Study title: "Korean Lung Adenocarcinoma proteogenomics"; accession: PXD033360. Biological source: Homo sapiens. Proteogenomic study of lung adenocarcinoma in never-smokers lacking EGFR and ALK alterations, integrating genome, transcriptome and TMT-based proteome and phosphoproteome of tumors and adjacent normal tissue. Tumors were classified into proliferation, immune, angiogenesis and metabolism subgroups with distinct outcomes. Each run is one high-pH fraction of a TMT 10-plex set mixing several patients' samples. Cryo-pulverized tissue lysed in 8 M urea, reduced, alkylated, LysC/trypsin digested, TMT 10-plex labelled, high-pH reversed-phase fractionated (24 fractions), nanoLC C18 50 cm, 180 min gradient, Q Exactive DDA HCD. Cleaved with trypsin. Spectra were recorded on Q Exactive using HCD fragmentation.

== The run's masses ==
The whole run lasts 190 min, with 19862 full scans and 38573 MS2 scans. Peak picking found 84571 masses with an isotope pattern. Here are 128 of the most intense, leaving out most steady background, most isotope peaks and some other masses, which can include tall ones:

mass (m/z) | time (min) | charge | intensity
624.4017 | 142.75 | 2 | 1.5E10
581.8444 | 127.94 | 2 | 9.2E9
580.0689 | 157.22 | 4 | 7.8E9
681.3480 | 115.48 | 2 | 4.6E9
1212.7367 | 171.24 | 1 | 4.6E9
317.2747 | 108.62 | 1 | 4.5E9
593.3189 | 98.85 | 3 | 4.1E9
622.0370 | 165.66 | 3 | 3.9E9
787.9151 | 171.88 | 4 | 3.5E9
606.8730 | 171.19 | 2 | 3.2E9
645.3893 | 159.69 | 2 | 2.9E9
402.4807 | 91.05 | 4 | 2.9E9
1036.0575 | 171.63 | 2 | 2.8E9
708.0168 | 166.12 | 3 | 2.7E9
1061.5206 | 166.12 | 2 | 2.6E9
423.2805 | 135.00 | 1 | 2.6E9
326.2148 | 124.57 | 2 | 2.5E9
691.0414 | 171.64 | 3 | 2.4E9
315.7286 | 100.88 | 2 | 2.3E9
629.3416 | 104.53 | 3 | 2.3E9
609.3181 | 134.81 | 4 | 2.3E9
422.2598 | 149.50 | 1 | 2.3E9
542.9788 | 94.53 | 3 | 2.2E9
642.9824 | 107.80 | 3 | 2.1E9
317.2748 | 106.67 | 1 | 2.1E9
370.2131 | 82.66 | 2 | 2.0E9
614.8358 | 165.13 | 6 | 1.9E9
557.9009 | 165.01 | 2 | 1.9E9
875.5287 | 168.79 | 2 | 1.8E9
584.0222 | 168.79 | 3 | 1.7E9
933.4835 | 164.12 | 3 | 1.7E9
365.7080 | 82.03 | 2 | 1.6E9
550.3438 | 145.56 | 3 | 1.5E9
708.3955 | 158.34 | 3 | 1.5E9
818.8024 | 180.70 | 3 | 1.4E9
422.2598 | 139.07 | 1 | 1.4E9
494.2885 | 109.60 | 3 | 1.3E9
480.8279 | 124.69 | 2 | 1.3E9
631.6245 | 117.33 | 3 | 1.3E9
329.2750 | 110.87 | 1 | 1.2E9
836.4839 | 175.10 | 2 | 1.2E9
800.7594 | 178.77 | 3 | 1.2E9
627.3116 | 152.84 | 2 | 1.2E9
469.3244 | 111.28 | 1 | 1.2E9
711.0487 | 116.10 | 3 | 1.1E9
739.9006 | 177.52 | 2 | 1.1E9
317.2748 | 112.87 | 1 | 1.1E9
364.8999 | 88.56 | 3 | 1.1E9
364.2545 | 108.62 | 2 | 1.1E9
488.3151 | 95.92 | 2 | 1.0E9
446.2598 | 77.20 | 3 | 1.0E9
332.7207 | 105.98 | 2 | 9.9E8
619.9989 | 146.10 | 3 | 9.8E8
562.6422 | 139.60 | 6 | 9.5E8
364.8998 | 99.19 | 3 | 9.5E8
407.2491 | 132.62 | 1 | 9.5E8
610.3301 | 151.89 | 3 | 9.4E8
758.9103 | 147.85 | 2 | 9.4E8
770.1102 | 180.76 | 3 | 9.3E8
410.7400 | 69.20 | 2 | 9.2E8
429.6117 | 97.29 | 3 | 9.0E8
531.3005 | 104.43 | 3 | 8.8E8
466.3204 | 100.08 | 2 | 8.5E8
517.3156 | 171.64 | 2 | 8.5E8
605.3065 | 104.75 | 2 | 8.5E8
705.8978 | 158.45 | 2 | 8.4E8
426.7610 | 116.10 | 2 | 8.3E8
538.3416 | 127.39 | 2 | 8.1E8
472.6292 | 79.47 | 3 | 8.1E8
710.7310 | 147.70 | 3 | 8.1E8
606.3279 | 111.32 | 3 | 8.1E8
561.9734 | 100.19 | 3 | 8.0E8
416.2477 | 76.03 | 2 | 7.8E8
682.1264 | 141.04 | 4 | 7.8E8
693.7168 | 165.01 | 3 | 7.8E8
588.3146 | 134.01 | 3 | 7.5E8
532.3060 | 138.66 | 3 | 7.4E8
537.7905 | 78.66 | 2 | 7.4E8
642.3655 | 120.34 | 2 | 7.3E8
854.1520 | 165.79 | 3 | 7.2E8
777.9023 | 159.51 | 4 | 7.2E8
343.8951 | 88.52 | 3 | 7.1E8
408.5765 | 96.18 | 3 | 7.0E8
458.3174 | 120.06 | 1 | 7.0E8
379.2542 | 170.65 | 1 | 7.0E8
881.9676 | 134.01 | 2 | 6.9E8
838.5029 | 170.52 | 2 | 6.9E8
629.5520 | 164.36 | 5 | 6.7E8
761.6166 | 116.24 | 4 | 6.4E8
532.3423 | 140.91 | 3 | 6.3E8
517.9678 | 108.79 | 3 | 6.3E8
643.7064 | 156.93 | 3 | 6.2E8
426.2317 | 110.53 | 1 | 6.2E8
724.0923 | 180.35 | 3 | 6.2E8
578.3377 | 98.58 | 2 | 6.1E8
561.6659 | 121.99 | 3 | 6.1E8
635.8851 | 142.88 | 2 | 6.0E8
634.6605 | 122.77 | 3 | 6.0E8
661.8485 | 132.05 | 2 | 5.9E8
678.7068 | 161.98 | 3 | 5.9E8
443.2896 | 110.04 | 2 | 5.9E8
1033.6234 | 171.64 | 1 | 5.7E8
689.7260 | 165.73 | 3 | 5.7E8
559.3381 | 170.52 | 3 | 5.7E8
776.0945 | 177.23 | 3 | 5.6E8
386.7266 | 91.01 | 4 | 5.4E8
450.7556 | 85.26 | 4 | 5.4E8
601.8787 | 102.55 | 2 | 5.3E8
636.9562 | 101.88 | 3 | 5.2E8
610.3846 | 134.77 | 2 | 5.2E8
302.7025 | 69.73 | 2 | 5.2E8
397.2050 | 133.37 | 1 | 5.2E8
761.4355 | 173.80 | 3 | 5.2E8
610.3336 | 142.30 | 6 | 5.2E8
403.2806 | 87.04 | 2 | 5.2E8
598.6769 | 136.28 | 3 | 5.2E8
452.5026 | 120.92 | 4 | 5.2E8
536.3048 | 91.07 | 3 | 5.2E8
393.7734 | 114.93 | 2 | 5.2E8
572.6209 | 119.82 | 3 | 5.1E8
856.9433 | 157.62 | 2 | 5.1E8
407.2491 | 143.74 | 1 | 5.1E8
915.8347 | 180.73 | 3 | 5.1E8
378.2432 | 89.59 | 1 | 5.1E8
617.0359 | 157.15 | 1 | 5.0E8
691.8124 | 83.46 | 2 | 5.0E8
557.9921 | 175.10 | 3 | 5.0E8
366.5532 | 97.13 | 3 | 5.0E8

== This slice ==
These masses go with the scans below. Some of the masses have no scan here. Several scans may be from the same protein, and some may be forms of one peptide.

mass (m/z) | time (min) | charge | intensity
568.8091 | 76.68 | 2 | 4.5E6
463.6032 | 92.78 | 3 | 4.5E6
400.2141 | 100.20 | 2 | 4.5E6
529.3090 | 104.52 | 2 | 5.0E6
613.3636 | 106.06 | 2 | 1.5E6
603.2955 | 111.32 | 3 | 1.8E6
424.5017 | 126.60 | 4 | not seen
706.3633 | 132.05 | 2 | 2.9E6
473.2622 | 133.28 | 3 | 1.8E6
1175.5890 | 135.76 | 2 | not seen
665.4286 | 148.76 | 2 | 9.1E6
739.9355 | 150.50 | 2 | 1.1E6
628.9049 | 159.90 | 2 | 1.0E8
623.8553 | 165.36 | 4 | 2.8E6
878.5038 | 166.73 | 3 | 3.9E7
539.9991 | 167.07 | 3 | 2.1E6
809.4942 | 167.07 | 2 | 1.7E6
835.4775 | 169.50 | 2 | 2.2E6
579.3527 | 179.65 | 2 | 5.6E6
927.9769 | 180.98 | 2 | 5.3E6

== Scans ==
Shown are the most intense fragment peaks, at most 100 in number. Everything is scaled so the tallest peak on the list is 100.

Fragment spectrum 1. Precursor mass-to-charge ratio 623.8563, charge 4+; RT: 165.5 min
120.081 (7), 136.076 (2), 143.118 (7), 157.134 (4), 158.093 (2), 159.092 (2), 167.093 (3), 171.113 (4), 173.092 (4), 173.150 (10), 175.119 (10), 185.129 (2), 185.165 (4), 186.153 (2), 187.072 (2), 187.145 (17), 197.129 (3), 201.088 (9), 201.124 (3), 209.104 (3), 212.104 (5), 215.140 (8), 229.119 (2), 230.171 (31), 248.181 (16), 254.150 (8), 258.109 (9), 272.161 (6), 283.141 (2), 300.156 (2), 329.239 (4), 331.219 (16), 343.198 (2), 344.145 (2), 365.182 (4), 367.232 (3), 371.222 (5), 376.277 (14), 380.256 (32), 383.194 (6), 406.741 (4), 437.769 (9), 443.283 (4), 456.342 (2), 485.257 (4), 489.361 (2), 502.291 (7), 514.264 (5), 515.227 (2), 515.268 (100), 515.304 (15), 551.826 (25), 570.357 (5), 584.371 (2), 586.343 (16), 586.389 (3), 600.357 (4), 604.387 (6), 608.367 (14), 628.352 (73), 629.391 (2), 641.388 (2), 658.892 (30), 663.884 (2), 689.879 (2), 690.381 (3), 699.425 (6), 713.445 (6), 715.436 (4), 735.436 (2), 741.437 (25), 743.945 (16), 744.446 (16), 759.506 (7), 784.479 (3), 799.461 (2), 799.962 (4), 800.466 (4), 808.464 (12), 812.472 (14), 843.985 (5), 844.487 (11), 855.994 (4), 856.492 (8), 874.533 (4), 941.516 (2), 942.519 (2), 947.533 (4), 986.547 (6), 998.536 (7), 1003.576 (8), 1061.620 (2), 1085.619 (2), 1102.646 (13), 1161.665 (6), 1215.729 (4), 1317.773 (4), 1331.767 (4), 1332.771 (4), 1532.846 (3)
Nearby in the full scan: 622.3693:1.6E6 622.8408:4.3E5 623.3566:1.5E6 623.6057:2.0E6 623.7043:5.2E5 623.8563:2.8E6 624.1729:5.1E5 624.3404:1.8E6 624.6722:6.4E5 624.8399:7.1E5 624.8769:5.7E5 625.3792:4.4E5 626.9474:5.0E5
Fragment ions:
  158.093 y1-NH3
  175.119 y1
  230.171 intact tag
  254.150 int GIT-H2O
  258.109 int AEG
  272.161 int GIT
  300.156 int EGI
  344.145 int VED
  380.256 y4++
  437.769 y5++
  502.291 y6++
  515.268 b3-CH4SO
  551.826 y7++
  608.367 y8++
  628.352 b4-CH4SO
  629.391 y3-NH3
  658.892 y9++
  715.436 y10++
  735.436 y11-NH3++
  741.437 b5-CH4SO
  743.945 y11++
  744.446 y11++ isotope
  759.506 y4
  799.461 y12-H2O++
  799.962 y12-H2O++ isotope
  800.466 y12-H2O++ 2nd isotope
  808.464 y12++
  812.472 b6-CH4SO
  843.985 y13++
  844.487 y13++ isotope
  874.533 y5
  941.516 b7-CH4SO
  942.519 b7-CH4SO isotope
  986.547 y6-NH3
  998.536 b8-CH4SO
  1003.576 y6
  1085.619 y7-NH3
  1102.646 y7
  1215.729 y8
Best match: (+229.16)-M(+15.99)SDILAEGITIVEDINK(+229.16)R selected as M+1 (confidence 90%)

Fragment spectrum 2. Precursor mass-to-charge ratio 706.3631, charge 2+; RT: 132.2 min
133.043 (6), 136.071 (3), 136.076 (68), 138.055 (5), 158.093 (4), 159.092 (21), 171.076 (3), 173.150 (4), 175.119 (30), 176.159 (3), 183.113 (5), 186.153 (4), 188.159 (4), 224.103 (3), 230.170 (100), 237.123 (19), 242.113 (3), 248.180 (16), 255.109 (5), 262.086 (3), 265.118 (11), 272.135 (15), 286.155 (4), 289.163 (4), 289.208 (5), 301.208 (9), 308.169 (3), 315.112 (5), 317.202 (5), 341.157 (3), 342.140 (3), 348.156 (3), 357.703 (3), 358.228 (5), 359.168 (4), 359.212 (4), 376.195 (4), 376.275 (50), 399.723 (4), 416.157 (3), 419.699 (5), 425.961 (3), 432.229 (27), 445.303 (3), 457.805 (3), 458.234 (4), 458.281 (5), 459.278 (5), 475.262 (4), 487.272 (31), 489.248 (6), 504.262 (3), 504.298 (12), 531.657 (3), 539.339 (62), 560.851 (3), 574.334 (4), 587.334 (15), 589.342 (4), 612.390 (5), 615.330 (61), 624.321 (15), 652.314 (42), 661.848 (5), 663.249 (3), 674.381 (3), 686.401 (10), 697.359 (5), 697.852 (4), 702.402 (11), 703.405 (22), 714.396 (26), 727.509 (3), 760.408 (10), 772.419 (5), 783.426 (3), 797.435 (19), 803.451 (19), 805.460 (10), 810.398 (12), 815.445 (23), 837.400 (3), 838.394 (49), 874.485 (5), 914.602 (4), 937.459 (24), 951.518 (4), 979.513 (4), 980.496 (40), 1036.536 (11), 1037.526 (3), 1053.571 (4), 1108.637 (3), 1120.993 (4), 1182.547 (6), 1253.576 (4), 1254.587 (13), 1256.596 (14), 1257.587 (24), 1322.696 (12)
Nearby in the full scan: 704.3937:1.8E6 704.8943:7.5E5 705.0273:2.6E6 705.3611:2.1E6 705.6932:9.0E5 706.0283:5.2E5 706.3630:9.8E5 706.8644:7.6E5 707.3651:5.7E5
Fragment ions:
  136.076 imm(Y)
  158.093 y1-NH3
  159.092 imm(W)
  175.119 y1
  230.170 intact tag
  272.135 y2-NH3
  289.163 y2
  289.208 a1
  317.202 b1
  359.168 y3-NH3
  376.195 y3
  432.229 b2
  458.234 y4-NH3
  475.262 y4
  489.248 b3
  574.334 y5
  624.321 a4
  652.314 b4
  697.359 prec-H2O++
  697.852 prec-NH3++
  760.408 y6
  810.398 a5
  838.394 b5
  937.459 b6
  980.496 y8
  1036.536 b7
Best match: (+229.16)-SDGYWVVSNR (confidence 99%)

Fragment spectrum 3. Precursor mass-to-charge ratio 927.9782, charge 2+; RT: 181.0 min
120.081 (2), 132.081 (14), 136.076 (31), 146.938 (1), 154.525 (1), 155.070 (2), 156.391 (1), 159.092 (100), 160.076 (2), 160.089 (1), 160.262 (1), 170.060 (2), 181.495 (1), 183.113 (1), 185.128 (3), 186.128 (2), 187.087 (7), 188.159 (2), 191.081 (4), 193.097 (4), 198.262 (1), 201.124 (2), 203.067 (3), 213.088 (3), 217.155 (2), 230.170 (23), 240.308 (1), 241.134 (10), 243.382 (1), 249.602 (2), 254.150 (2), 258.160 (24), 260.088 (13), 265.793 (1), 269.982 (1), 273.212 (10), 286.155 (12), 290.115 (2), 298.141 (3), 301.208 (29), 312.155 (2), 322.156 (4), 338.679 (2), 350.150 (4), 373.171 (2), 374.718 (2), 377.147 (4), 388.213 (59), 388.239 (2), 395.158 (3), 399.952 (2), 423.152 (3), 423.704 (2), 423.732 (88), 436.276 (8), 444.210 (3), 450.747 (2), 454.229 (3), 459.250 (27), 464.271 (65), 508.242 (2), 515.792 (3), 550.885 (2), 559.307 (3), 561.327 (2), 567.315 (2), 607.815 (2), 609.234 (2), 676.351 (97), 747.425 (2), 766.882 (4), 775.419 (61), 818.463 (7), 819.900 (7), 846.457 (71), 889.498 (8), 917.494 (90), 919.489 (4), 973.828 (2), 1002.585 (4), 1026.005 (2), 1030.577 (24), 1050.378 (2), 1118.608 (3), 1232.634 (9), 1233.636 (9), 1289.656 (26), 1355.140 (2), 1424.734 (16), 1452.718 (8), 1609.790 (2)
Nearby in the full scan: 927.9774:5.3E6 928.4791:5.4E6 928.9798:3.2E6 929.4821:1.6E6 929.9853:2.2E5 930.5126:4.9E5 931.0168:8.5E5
Fragment ions:
  136.076 imm(Y)
  159.092 imm(W)
  183.113 int LS-H2O
  185.128 int AL
  201.124 int LS
  203.067 int SD
  213.088 int PD
  217.155 y2
  230.170 intact tag
  258.160 int WV-CO
  260.088 int SDG
  273.212 a1
  286.155 int WV
  301.208 b1
  312.155 int PDV
  322.156 int YW-CO
  350.150 int YW
  373.171 int LSDG
  423.152 int SDGY
  436.276 a2
  454.229 int PDVAA
  464.271 b2
  561.327 b3
  567.315 int PDVAAL
  676.351 b4
  747.425 a5
  775.419 b5
  818.463 a6
  846.457 b6
  889.498 a7
  917.494 b7
  1002.585 a8
  1030.577 b8
  1232.634 b10
  1233.636 b10 isotope
  1289.656 b11
  1424.734 a12
  1452.718 b12
Best match: (+229.16)-AYPDVAALSDGYWVV (confidence 99%)

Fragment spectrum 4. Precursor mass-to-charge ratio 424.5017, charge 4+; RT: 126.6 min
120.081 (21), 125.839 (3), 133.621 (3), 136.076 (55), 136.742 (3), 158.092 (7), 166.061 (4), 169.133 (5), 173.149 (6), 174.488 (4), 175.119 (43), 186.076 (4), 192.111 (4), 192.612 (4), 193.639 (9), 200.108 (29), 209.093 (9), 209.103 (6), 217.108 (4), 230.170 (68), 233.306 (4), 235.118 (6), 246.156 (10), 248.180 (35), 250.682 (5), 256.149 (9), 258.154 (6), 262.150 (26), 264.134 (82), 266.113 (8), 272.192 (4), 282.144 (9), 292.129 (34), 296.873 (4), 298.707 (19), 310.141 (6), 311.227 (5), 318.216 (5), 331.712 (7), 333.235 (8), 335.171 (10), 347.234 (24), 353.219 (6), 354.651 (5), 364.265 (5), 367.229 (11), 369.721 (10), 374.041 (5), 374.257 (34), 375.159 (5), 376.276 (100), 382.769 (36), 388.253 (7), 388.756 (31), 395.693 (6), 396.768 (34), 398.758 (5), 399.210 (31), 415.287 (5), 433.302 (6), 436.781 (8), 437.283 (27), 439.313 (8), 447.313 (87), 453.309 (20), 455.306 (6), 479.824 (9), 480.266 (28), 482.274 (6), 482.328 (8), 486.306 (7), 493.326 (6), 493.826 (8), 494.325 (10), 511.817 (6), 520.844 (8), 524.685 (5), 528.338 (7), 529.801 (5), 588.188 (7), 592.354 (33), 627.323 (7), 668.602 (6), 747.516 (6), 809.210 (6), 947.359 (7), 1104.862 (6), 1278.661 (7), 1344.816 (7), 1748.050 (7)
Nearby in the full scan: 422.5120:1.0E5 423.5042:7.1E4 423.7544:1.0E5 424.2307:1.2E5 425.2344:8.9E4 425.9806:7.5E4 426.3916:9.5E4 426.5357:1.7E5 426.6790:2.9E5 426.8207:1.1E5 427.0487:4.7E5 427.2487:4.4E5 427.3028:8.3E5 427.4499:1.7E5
Fragment ions:
  136.076 imm(Y)
  158.092 y1-NH3
  175.119 y1
  193.639 b1++
  200.108 y3++
  230.170 intact tag
  262.150 y2
  264.134 y6+++
  298.707 b3++
  347.234 b4++
  388.253 b5-NH3++
  395.693 y6++
  396.768 b5++
  399.210 y3
  453.309 b6++
  482.328 b2-NH3
  592.354 b8++
  627.323 y5
Best match: (+229.16)-RLPPVLYDIHSR (confidence 95%)

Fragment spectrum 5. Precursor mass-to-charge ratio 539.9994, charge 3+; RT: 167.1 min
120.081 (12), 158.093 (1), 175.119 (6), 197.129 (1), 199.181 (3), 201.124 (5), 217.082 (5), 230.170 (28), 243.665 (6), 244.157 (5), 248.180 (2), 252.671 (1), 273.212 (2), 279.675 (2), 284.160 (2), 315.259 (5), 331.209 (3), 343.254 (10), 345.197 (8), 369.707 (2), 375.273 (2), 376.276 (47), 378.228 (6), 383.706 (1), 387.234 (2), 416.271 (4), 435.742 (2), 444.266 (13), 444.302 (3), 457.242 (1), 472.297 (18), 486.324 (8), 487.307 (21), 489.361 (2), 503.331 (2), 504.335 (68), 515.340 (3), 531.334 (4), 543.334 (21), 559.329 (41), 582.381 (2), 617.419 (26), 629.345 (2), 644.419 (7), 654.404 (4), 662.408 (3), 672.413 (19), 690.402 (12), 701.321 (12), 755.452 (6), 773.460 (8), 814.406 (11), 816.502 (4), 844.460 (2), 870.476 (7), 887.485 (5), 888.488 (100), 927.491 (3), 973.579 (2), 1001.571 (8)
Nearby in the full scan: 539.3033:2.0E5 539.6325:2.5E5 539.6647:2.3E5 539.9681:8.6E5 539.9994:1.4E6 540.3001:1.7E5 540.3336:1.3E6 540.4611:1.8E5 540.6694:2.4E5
Fragment ions:
  201.124 int SL
  217.082 int ES
  230.170 intact tag
  244.157 y2-NH3++
  252.671 y2++
  315.259 a1
  343.254 b1
  376.276 y1
  444.302 a2
  472.297 b2
  486.324 y2-H2O
  487.307 y2-NH3
  504.335 y2
  531.334 a3
  559.329 b3
  617.419 y3
  644.419 a4
  654.404 b4-H2O
  672.413 b4
  755.452 b5-H2O
  773.460 b5
  870.476 b6-H2O
  888.488 b6
  973.579 a7
  1001.571 b7
Best match: (+229.16)-LESLTDIIQK(+229.16) (confidence 99%)

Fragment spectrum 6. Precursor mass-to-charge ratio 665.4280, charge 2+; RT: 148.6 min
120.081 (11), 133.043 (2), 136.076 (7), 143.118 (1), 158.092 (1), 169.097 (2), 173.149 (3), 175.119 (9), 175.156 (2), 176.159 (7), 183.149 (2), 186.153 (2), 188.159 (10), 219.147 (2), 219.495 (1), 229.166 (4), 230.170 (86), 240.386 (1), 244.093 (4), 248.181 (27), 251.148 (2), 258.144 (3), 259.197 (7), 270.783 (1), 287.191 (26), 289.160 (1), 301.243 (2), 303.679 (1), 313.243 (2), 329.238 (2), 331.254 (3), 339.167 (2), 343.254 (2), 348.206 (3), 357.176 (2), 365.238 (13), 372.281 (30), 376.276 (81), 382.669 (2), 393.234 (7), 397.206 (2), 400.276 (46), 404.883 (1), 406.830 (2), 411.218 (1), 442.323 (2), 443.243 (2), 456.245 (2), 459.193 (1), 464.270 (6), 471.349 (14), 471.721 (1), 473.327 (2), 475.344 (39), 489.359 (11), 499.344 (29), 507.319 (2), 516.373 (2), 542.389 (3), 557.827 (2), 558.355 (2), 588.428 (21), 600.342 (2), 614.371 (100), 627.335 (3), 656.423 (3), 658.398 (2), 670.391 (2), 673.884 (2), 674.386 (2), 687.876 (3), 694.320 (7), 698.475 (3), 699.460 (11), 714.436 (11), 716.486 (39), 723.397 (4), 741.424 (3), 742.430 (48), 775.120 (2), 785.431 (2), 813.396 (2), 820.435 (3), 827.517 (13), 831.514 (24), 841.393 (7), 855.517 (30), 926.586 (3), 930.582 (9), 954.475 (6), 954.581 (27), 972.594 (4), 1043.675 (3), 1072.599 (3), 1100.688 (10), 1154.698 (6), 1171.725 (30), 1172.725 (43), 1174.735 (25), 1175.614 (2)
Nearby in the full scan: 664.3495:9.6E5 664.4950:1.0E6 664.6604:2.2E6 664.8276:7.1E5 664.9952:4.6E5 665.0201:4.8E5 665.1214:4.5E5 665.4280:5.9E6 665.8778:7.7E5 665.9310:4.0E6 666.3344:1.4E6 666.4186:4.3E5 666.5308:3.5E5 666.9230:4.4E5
Fragment ions:
  230.170 intact tag
  244.093 int DQ
  259.197 a1
  287.191 b1
  357.176 int DQL
  372.281 a2
  376.276 y1
  400.276 b2
  456.245 int LVDQ
  471.349 a3
  475.344 y2
  499.344 b3
  588.428 y3
  614.371 b4
  656.423 prec-H2O++
  698.475 y4-H2O
  699.460 y4-NH3
  714.436 a5
  716.486 y4
  742.430 b5
  827.517 a6
  831.514 y5
  855.517 b6
  926.586 a7
  930.582 y6
  954.581 b7
  1043.675 y7
Best match: (+229.16)-GLVDQLVK(+229.16) (confidence 99%)

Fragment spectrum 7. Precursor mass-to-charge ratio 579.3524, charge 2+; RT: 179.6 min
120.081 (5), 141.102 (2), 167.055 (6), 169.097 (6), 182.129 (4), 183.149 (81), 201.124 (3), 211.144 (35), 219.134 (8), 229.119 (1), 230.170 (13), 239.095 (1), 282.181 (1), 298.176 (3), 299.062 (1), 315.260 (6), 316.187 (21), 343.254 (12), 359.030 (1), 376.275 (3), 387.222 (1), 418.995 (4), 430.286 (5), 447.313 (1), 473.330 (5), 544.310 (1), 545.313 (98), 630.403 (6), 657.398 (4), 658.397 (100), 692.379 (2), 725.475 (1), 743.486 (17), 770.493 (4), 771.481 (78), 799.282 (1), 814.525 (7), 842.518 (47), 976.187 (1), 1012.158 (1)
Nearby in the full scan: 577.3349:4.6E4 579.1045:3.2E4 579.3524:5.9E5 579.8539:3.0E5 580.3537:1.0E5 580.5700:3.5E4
Fragment ions:
  141.102 int AP-CO
  169.097 int AP
  183.149 int PI-CO
  201.124 y2-H2O
  211.144 int PI
  219.134 y2
  229.119 int DL
  230.170 intact tag
  282.181 int LAP
  298.176 y3-H2O
  315.260 a1
  316.187 y3
  343.254 b1
  387.222 y4
  430.286 b2
  545.313 b3
  630.403 a4
  658.397 b4
  743.486 a5
  771.481 b5
  814.525 a6
  842.518 b6
Best match: (+229.16)-LSDLLAPIS (confidence 99%)

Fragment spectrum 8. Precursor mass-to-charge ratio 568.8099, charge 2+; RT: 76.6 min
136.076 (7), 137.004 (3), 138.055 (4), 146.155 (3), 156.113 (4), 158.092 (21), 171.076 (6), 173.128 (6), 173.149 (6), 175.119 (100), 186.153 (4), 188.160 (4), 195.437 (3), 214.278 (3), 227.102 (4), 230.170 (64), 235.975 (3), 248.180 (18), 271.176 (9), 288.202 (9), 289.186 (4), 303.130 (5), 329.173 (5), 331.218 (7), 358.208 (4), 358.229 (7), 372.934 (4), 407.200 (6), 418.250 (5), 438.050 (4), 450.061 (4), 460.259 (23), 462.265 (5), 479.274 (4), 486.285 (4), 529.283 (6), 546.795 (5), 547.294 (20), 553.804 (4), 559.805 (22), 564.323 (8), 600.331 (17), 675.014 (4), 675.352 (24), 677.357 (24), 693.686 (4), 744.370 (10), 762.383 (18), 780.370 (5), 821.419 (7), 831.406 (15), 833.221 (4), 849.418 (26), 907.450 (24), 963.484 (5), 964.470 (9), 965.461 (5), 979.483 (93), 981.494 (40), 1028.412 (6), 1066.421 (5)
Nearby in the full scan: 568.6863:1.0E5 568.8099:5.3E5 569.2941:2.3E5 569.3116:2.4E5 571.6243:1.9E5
Fragment ions:
  158.092 y1-NH3
  175.119 y1
  230.170 intact tag
  271.176 y2-NH3
  288.202 y2
  303.130 int SQS
  331.218 b1
  358.208 y3-NH3
  460.259 b2
  462.265 y4
  529.283 b3-H2O
  547.294 b3
  559.805 prec-H2O++
  675.352 b4
  677.357 y6
  744.370 b5-H2O
  762.383 b5
  821.419 a6
  831.406 b6-H2O
  849.418 b6
Best match: (+229.16)-TESQSSLR (confidence 99%)

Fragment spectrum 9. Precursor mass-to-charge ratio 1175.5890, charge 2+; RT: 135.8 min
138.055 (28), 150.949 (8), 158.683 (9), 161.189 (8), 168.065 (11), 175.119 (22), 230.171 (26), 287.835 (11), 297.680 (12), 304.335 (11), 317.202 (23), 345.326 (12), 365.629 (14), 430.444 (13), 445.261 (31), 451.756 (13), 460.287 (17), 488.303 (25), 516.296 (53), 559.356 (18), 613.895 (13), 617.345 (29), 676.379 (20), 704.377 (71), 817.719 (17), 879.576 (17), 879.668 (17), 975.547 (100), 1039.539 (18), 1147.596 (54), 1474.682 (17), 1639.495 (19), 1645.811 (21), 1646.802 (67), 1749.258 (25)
Fragment ions:
  175.119 y1
  230.171 intact tag
  317.202 b1
  445.261 b2
  460.287 y4
  488.303 a3
  516.296 b3
  559.356 y5
  617.345 b4
  676.379 a5
  704.377 b5
  975.547 y9
  1147.596 y11
  1645.811 y16
  1646.802 y16 isotope
Best match: (+229.16)-SQATSPGQTN(+0.98)GDSSLEVLATR selected as M+1 (confidence 90%)

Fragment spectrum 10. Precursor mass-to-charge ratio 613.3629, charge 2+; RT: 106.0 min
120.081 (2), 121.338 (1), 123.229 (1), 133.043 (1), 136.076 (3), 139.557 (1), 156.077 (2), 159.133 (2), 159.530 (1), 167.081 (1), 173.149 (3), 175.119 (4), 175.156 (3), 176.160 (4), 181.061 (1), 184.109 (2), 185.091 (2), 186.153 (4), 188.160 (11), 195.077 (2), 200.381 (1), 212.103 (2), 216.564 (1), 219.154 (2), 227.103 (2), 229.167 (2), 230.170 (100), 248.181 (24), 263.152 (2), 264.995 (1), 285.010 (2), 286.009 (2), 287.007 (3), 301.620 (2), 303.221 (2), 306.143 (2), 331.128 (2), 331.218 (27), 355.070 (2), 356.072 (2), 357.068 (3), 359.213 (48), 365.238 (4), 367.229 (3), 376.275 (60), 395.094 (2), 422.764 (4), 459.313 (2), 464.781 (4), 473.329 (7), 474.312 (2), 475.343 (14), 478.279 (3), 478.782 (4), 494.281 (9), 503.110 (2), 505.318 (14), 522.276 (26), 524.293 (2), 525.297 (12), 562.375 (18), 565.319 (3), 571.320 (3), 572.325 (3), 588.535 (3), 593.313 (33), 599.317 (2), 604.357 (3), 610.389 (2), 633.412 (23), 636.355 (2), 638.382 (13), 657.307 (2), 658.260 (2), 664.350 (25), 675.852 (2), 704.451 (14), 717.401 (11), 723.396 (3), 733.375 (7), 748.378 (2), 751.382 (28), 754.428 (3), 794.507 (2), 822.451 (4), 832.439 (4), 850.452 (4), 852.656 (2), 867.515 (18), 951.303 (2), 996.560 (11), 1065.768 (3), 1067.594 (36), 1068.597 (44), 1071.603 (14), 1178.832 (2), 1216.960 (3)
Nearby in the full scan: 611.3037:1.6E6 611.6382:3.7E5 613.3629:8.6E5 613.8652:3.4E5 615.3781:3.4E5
Fragment ions: -
Best match: no reliable match

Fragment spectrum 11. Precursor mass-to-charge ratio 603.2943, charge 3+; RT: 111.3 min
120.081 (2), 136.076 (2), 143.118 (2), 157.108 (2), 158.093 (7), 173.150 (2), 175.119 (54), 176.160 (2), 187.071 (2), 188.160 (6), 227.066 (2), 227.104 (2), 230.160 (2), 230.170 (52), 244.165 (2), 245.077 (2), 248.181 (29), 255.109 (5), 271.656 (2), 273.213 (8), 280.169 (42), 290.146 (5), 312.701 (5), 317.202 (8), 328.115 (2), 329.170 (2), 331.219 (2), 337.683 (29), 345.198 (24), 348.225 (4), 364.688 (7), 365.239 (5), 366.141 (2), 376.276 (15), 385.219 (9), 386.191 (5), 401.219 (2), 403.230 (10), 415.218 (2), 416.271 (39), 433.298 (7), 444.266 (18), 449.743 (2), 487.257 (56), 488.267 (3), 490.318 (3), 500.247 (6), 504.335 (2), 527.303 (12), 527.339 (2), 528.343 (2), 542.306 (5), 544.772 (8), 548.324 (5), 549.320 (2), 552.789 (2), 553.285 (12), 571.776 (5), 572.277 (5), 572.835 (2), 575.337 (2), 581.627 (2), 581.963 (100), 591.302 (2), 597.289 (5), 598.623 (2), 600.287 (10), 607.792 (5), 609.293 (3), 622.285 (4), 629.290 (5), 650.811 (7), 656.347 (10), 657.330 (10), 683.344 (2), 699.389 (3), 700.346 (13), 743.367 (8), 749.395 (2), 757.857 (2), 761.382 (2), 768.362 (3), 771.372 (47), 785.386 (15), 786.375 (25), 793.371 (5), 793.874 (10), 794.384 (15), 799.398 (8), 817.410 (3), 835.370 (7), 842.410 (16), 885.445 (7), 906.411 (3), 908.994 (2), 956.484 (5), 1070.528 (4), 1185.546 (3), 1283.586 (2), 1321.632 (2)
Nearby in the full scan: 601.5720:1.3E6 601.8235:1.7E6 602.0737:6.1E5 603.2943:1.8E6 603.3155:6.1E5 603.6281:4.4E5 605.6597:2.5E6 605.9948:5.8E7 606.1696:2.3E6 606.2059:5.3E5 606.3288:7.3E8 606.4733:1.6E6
Fragment ions:
  157.108 y1-H2O
  158.093 y1-NH3
  175.119 y1
  187.071 int DA
  227.066 int ED-H2O
  230.170 intact tag
  245.077 int ED
  271.656 y4-NH3++
  280.169 y4++
  290.146 y2
  317.202 a1
  329.170 y5-NH3++
  337.683 y5++
  345.198 b1
  385.219 y3-H2O
  403.230 y3
  416.271 a2
  444.266 b2
  487.257 y8++
  500.247 int VEDR
  527.303 b3-CH4SO
  542.306 y4-NH3
  544.772 y9++
  581.963 prec-CH4SO+++
  591.302 b3
  597.289 prec-H2O+++
  600.287 y10-H2O++
  609.293 y10++
  656.347 y5-H2O
  657.330 y5-NH3
  771.372 b5-CH4SO
  785.386 y6-H2O
  786.375 y6-NH3
  835.370 b5
  842.410 b6-CH4SO
  885.445 y7-NH3
  906.411 b6
  956.484 y8-NH3
  1070.528 y9-H2O
  1185.546 b9-CH4SO
Best match: (+229.16)-DVM(+15.99)EDAVEDRLDR (confidence 99%)

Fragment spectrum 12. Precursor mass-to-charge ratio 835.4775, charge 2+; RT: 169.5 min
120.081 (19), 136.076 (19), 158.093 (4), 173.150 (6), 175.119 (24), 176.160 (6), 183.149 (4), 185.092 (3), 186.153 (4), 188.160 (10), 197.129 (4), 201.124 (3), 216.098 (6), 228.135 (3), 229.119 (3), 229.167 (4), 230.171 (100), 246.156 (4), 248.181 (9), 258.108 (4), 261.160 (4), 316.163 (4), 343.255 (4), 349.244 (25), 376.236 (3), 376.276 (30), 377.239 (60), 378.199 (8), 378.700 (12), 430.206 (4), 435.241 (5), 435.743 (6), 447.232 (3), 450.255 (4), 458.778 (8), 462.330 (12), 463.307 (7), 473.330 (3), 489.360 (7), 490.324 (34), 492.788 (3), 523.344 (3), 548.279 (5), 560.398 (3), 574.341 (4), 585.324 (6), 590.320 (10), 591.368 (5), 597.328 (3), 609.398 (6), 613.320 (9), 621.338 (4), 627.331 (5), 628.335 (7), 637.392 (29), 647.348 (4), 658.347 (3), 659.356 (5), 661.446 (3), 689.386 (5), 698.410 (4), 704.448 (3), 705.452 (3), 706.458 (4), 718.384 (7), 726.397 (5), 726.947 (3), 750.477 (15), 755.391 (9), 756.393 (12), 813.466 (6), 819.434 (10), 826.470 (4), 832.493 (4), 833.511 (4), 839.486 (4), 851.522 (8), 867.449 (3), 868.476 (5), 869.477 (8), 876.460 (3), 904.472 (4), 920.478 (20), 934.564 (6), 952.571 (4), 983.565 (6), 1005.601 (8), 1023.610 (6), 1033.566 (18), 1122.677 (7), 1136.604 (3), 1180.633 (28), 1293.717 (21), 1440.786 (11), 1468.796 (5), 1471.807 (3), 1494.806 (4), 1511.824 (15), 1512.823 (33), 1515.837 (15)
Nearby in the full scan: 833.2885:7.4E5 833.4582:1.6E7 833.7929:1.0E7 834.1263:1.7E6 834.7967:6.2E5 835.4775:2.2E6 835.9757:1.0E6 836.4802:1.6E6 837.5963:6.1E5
Fragment ions:
  120.081 imm(F)
  158.093 y1-NH3
  175.119 y1
  201.124 int VT
  216.098 int TN
  230.171 intact tag
  246.156 y2
  261.160 int IF
  316.163 y3-NH3
  349.244 a1
  377.239 b1
  430.206 y4-NH3
  447.232 y4
  462.330 a2
  490.324 b2
  548.279 y5
  609.398 a3
  637.392 b3
  647.348 y6
  718.384 y7
  750.477 b4
  819.434 y8
  826.470 prec-H2O++
  833.511 b5-H2O
  851.522 b5
  920.478 y9
  934.564 b6-H2O
  952.571 b6
  1005.601 b7-H2O
  1023.610 b7
  1033.566 y10
  1122.677 b8
  1180.633 y11
  1293.717 y12
Best match: (+229.16)-FIFLTTAVTNSAR (confidence 99%)

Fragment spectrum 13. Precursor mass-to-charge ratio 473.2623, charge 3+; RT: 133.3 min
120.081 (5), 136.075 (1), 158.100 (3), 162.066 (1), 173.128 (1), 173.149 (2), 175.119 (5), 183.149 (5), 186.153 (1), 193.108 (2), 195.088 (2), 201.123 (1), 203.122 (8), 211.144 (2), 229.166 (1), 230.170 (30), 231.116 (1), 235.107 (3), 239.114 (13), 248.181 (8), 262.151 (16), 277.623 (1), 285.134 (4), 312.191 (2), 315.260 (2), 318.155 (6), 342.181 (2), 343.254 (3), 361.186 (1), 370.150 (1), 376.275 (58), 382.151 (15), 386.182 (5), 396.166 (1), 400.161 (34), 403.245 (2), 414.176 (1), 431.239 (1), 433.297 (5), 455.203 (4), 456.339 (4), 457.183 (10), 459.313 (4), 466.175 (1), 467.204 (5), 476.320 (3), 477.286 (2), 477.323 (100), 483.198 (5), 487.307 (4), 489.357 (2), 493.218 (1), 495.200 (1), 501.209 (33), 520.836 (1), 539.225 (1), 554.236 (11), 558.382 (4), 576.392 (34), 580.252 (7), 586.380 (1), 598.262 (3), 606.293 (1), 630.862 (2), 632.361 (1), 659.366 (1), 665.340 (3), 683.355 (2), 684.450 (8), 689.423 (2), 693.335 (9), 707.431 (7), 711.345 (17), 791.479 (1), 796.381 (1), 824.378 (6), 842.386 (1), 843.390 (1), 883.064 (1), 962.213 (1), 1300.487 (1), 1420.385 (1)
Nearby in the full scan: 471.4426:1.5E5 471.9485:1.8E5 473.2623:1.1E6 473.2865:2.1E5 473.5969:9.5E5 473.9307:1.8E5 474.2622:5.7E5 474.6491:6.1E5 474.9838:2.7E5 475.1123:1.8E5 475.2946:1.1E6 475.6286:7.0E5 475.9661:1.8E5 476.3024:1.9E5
Fragment ions:
  120.081 imm(F)
  173.128 int VT-CO
  183.149 int PI-CO
  201.123 int VT
  203.122 int MV-CO
  211.144 int PI
  230.170 intact tag
  231.116 int MV
  235.107 a2
  239.114 int HT
  285.134 int FH
  312.191 int TPI
  376.275 y1
  382.151 b3-H2O
  386.182 int FHT
  400.161 b3
  459.313 y2-H2O
  477.323 y2
  483.198 b4-H2O
  501.209 b4
  558.382 y3-H2O
  576.392 y3
  580.252 b5-H2O
  598.262 b5
  683.355 a6
  689.423 y4-H2O
  693.335 b6-H2O
  707.431 y4
  711.345 b6
  824.378 b7-H2O
  842.386 b7
  843.390 b7 isotope
Best match: DFHTPIMVTK(+229.16) (confidence 99%)

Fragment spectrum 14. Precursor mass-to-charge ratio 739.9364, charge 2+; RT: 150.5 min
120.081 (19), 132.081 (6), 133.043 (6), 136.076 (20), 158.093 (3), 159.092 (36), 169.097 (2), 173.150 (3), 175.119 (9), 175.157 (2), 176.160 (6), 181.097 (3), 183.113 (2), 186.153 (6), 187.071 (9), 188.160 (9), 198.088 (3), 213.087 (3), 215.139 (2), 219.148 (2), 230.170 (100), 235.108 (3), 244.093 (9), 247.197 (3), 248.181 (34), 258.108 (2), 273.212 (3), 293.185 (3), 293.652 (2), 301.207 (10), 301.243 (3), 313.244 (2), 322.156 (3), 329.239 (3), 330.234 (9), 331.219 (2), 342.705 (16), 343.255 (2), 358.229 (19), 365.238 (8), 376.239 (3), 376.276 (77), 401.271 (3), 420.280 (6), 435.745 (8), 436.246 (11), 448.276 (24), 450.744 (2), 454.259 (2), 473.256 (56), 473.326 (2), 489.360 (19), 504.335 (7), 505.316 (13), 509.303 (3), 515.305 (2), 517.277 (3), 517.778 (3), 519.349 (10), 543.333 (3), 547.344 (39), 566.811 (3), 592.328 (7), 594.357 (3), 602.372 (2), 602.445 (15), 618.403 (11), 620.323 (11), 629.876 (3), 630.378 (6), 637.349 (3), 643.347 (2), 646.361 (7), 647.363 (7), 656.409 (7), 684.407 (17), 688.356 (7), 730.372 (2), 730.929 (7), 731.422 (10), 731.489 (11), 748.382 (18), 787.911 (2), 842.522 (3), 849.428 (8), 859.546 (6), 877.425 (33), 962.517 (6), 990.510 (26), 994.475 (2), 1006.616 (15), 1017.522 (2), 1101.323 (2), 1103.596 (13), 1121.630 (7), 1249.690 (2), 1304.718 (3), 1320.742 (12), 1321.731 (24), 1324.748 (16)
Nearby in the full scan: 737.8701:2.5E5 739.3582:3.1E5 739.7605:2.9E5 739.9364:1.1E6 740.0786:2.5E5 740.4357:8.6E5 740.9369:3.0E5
Fragment ions:
  120.081 imm(F)
  230.170 intact tag
  330.234 a1
  358.229 b1
  376.276 y1
  473.256 b2
  489.360 y2
  592.328 a3
  602.445 y3
  620.323 b3
  730.372 b4-H2O
  730.929 prec-H2O++
  731.422 prec-NH3++
  731.489 y4
  748.382 b4
  842.522 y5-NH3
  849.428 a5
  859.546 y5
  877.425 b5
  962.517 a6
  990.510 b6
  1006.616 y6
  1103.596 b7
Best match: (+229.16)-QDFQELIK(+229.16) (confidence 99%)

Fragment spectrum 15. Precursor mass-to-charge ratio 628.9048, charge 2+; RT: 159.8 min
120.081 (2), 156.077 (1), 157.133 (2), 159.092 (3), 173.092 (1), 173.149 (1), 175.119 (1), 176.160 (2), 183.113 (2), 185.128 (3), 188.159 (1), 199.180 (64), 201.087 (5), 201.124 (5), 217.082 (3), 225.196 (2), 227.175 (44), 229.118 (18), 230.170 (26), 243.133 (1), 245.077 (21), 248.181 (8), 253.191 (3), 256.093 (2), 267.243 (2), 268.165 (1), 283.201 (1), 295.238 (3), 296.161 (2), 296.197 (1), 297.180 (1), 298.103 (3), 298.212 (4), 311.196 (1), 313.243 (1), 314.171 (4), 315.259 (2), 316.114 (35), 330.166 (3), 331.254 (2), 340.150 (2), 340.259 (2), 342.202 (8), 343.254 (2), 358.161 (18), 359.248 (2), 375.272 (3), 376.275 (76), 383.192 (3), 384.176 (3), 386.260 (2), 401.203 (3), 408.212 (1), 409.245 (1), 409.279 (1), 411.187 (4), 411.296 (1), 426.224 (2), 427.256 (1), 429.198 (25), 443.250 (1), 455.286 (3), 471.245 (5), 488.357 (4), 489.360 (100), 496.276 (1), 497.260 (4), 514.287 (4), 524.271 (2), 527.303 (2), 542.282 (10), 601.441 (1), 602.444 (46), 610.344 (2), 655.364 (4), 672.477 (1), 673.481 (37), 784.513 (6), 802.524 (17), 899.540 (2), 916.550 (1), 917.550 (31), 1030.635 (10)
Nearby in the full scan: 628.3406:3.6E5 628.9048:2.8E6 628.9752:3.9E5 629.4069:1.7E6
Fragment ions:
  157.133 int AI-CO
  173.092 int EA-CO
  185.128 int AI
  199.180 a2
  201.087 int EA
  201.124 int ID-CO
  217.082 int DE-CO
  227.175 b2
  229.118 int ID
  230.170 intact tag
  245.077 int DE
  296.161 int EAI-H2O
  298.103 int DEA-H2O
  298.212 int AIL
  314.171 int EAI
  316.114 int DEA
  340.150 int IDE-H2O
  340.259 b3
  342.202 int LID
  358.161 int IDE
  359.248 y1-NH3
  376.275 y1
  427.256 int EAIL
  429.198 int IDEA
  455.286 b4
  471.245 int LIDE
  489.360 y2
  602.444 y3
  655.364 b6
  673.481 y4
  784.513 y5-H2O
  802.524 y5
  899.540 y6-H2O
  917.550 y6
  1030.635 y7
Best match: LLIDEAILK(+229.16) (confidence 99%)

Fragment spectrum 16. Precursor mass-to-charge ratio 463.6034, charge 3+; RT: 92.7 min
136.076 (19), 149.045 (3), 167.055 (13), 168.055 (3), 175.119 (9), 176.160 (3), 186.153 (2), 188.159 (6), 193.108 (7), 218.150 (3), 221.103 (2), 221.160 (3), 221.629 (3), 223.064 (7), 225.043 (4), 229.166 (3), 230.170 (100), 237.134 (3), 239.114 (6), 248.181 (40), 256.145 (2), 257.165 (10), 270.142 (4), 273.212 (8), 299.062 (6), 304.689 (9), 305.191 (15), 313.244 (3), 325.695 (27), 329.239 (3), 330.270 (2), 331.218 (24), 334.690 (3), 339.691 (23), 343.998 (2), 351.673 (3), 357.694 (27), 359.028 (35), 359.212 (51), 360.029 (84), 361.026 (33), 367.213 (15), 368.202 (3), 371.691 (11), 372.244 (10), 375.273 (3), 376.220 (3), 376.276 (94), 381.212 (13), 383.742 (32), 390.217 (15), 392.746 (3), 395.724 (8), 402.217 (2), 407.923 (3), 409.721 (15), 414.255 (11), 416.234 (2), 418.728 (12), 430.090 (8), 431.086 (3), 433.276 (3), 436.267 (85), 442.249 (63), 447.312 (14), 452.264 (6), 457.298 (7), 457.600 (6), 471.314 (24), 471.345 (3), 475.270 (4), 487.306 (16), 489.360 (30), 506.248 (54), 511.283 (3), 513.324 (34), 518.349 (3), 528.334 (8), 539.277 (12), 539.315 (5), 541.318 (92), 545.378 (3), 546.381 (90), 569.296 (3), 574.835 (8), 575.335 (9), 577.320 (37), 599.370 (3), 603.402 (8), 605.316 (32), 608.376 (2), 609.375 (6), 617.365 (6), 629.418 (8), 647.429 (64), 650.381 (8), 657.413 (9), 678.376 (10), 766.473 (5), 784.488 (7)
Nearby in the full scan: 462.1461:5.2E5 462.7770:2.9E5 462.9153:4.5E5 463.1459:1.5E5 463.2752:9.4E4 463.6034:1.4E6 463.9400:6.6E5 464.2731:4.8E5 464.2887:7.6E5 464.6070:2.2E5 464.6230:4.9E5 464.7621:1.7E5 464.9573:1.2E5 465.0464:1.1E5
Fragment ions:
  230.170 intact tag
  331.218 a1
  359.212 b1
  371.691 b4++
  376.276 y1
  383.742 y5-H2O++
  392.746 y5++
  433.276 y6-H2O++
  442.249 b2-CH4SO
  457.600 prec-H2O+++
  489.360 y2
  506.248 b2
  541.318 b3-CH4SO
  546.381 y3
  577.320 a3
  605.316 b3
  629.418 y4-H2O
  647.429 y4
  678.376 b4-CH4SO
  766.473 y5-H2O
  784.488 y5
Best match: (+229.16)-EM(+15.99)VHTGLK(+229.16) (confidence 99%)

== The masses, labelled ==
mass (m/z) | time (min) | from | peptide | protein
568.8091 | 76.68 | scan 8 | (+229.16)-TESQSSLR | PDLIM2
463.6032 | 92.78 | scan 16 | (+229.16)-EM(+15.99)VHTGLK(+229.16) | CAP1
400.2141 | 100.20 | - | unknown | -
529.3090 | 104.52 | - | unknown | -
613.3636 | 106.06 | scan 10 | unknown | -
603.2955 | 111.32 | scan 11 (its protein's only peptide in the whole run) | (+229.16)-DVM(+15.99)EDAVEDRLDR | STXBP2 (rests on one peptide)
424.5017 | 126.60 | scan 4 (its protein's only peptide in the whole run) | (+229.16)-RLPPVLYDIHSR | DCAF5 (rests on one peptide)
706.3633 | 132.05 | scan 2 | (+229.16)-SDGYWVVSNR | TPP1
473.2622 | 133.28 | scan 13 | DFHTPIMVTK(+229.16) | PDLIM2
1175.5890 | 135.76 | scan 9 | (+229.16)-SQATSPGQTN(+0.98)GDSSLEVLATR selected as M+1 | PDLIM2
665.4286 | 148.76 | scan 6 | (+229.16)-GLVDQLVK(+229.16) | SARS1
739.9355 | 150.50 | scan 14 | (+229.16)-QDFQELIK(+229.16) | VPS33B
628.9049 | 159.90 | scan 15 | LLIDEAILK(+229.16) | SARS1
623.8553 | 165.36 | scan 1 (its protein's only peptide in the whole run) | (+229.16)-M(+15.99)SDILAEGITIVEDINK(+229.16)R selected as M+1 | STXBP2 (rests on one peptide)
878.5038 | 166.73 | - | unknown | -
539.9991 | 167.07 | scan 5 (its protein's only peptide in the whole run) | (+229.16)-LESLTDIIQK(+229.16) | RTKN2 (rests on one peptide)
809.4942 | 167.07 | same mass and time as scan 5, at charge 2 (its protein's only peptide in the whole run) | (+229.16)-LESLTDIIQK(+229.16) | RTKN2 (rests on one peptide)
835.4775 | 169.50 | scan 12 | (+229.16)-FIFLTTAVTNSAR | VPS33B
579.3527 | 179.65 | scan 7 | (+229.16)-LSDLLAPIS | CAP1
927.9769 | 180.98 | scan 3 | (+229.16)-AYPDVAALSDGYWVV | TPP1

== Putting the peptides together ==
- Scans 1 and 11: 2 peptides of Syntaxin-binding protein 2 (STXBP2, Q15833). These scans cover residues 47-64 and 481-493 of its 593 residues.
- Scans 2 and 3: 2 peptides of Tripeptidyl-peptidase 1 (TPP1, O14773). These scans cover residues 448-465 of its 563 residues.
- Scans 6 and 15: 2 peptides of Serine--tRNA ligase, cytoplasmic (SARS1, P49591). These scans cover residues 31-38 and 108-116 of its 514 residues.
- Scans 7 and 16: 2 peptides of Adenylyl cyclase-associated protein 1 (CAP1, Q01518). These scans cover residues 74-81 and 101-109 of its 475 residues.
- Scans 8, 9 and 13: 3 peptides of PDZ and LIM domain protein 2 (PDLIM2, Q96JY6). These scans cover residues 22-31, 83-103 and 112-119 of its 352 residues.
- Scans 12 and 14: 2 peptides of Vacuolar protein sorting-associated protein 33B (VPS33B, Q9H267). These scans cover residues 358-365 and 595-607 of its 617 residues.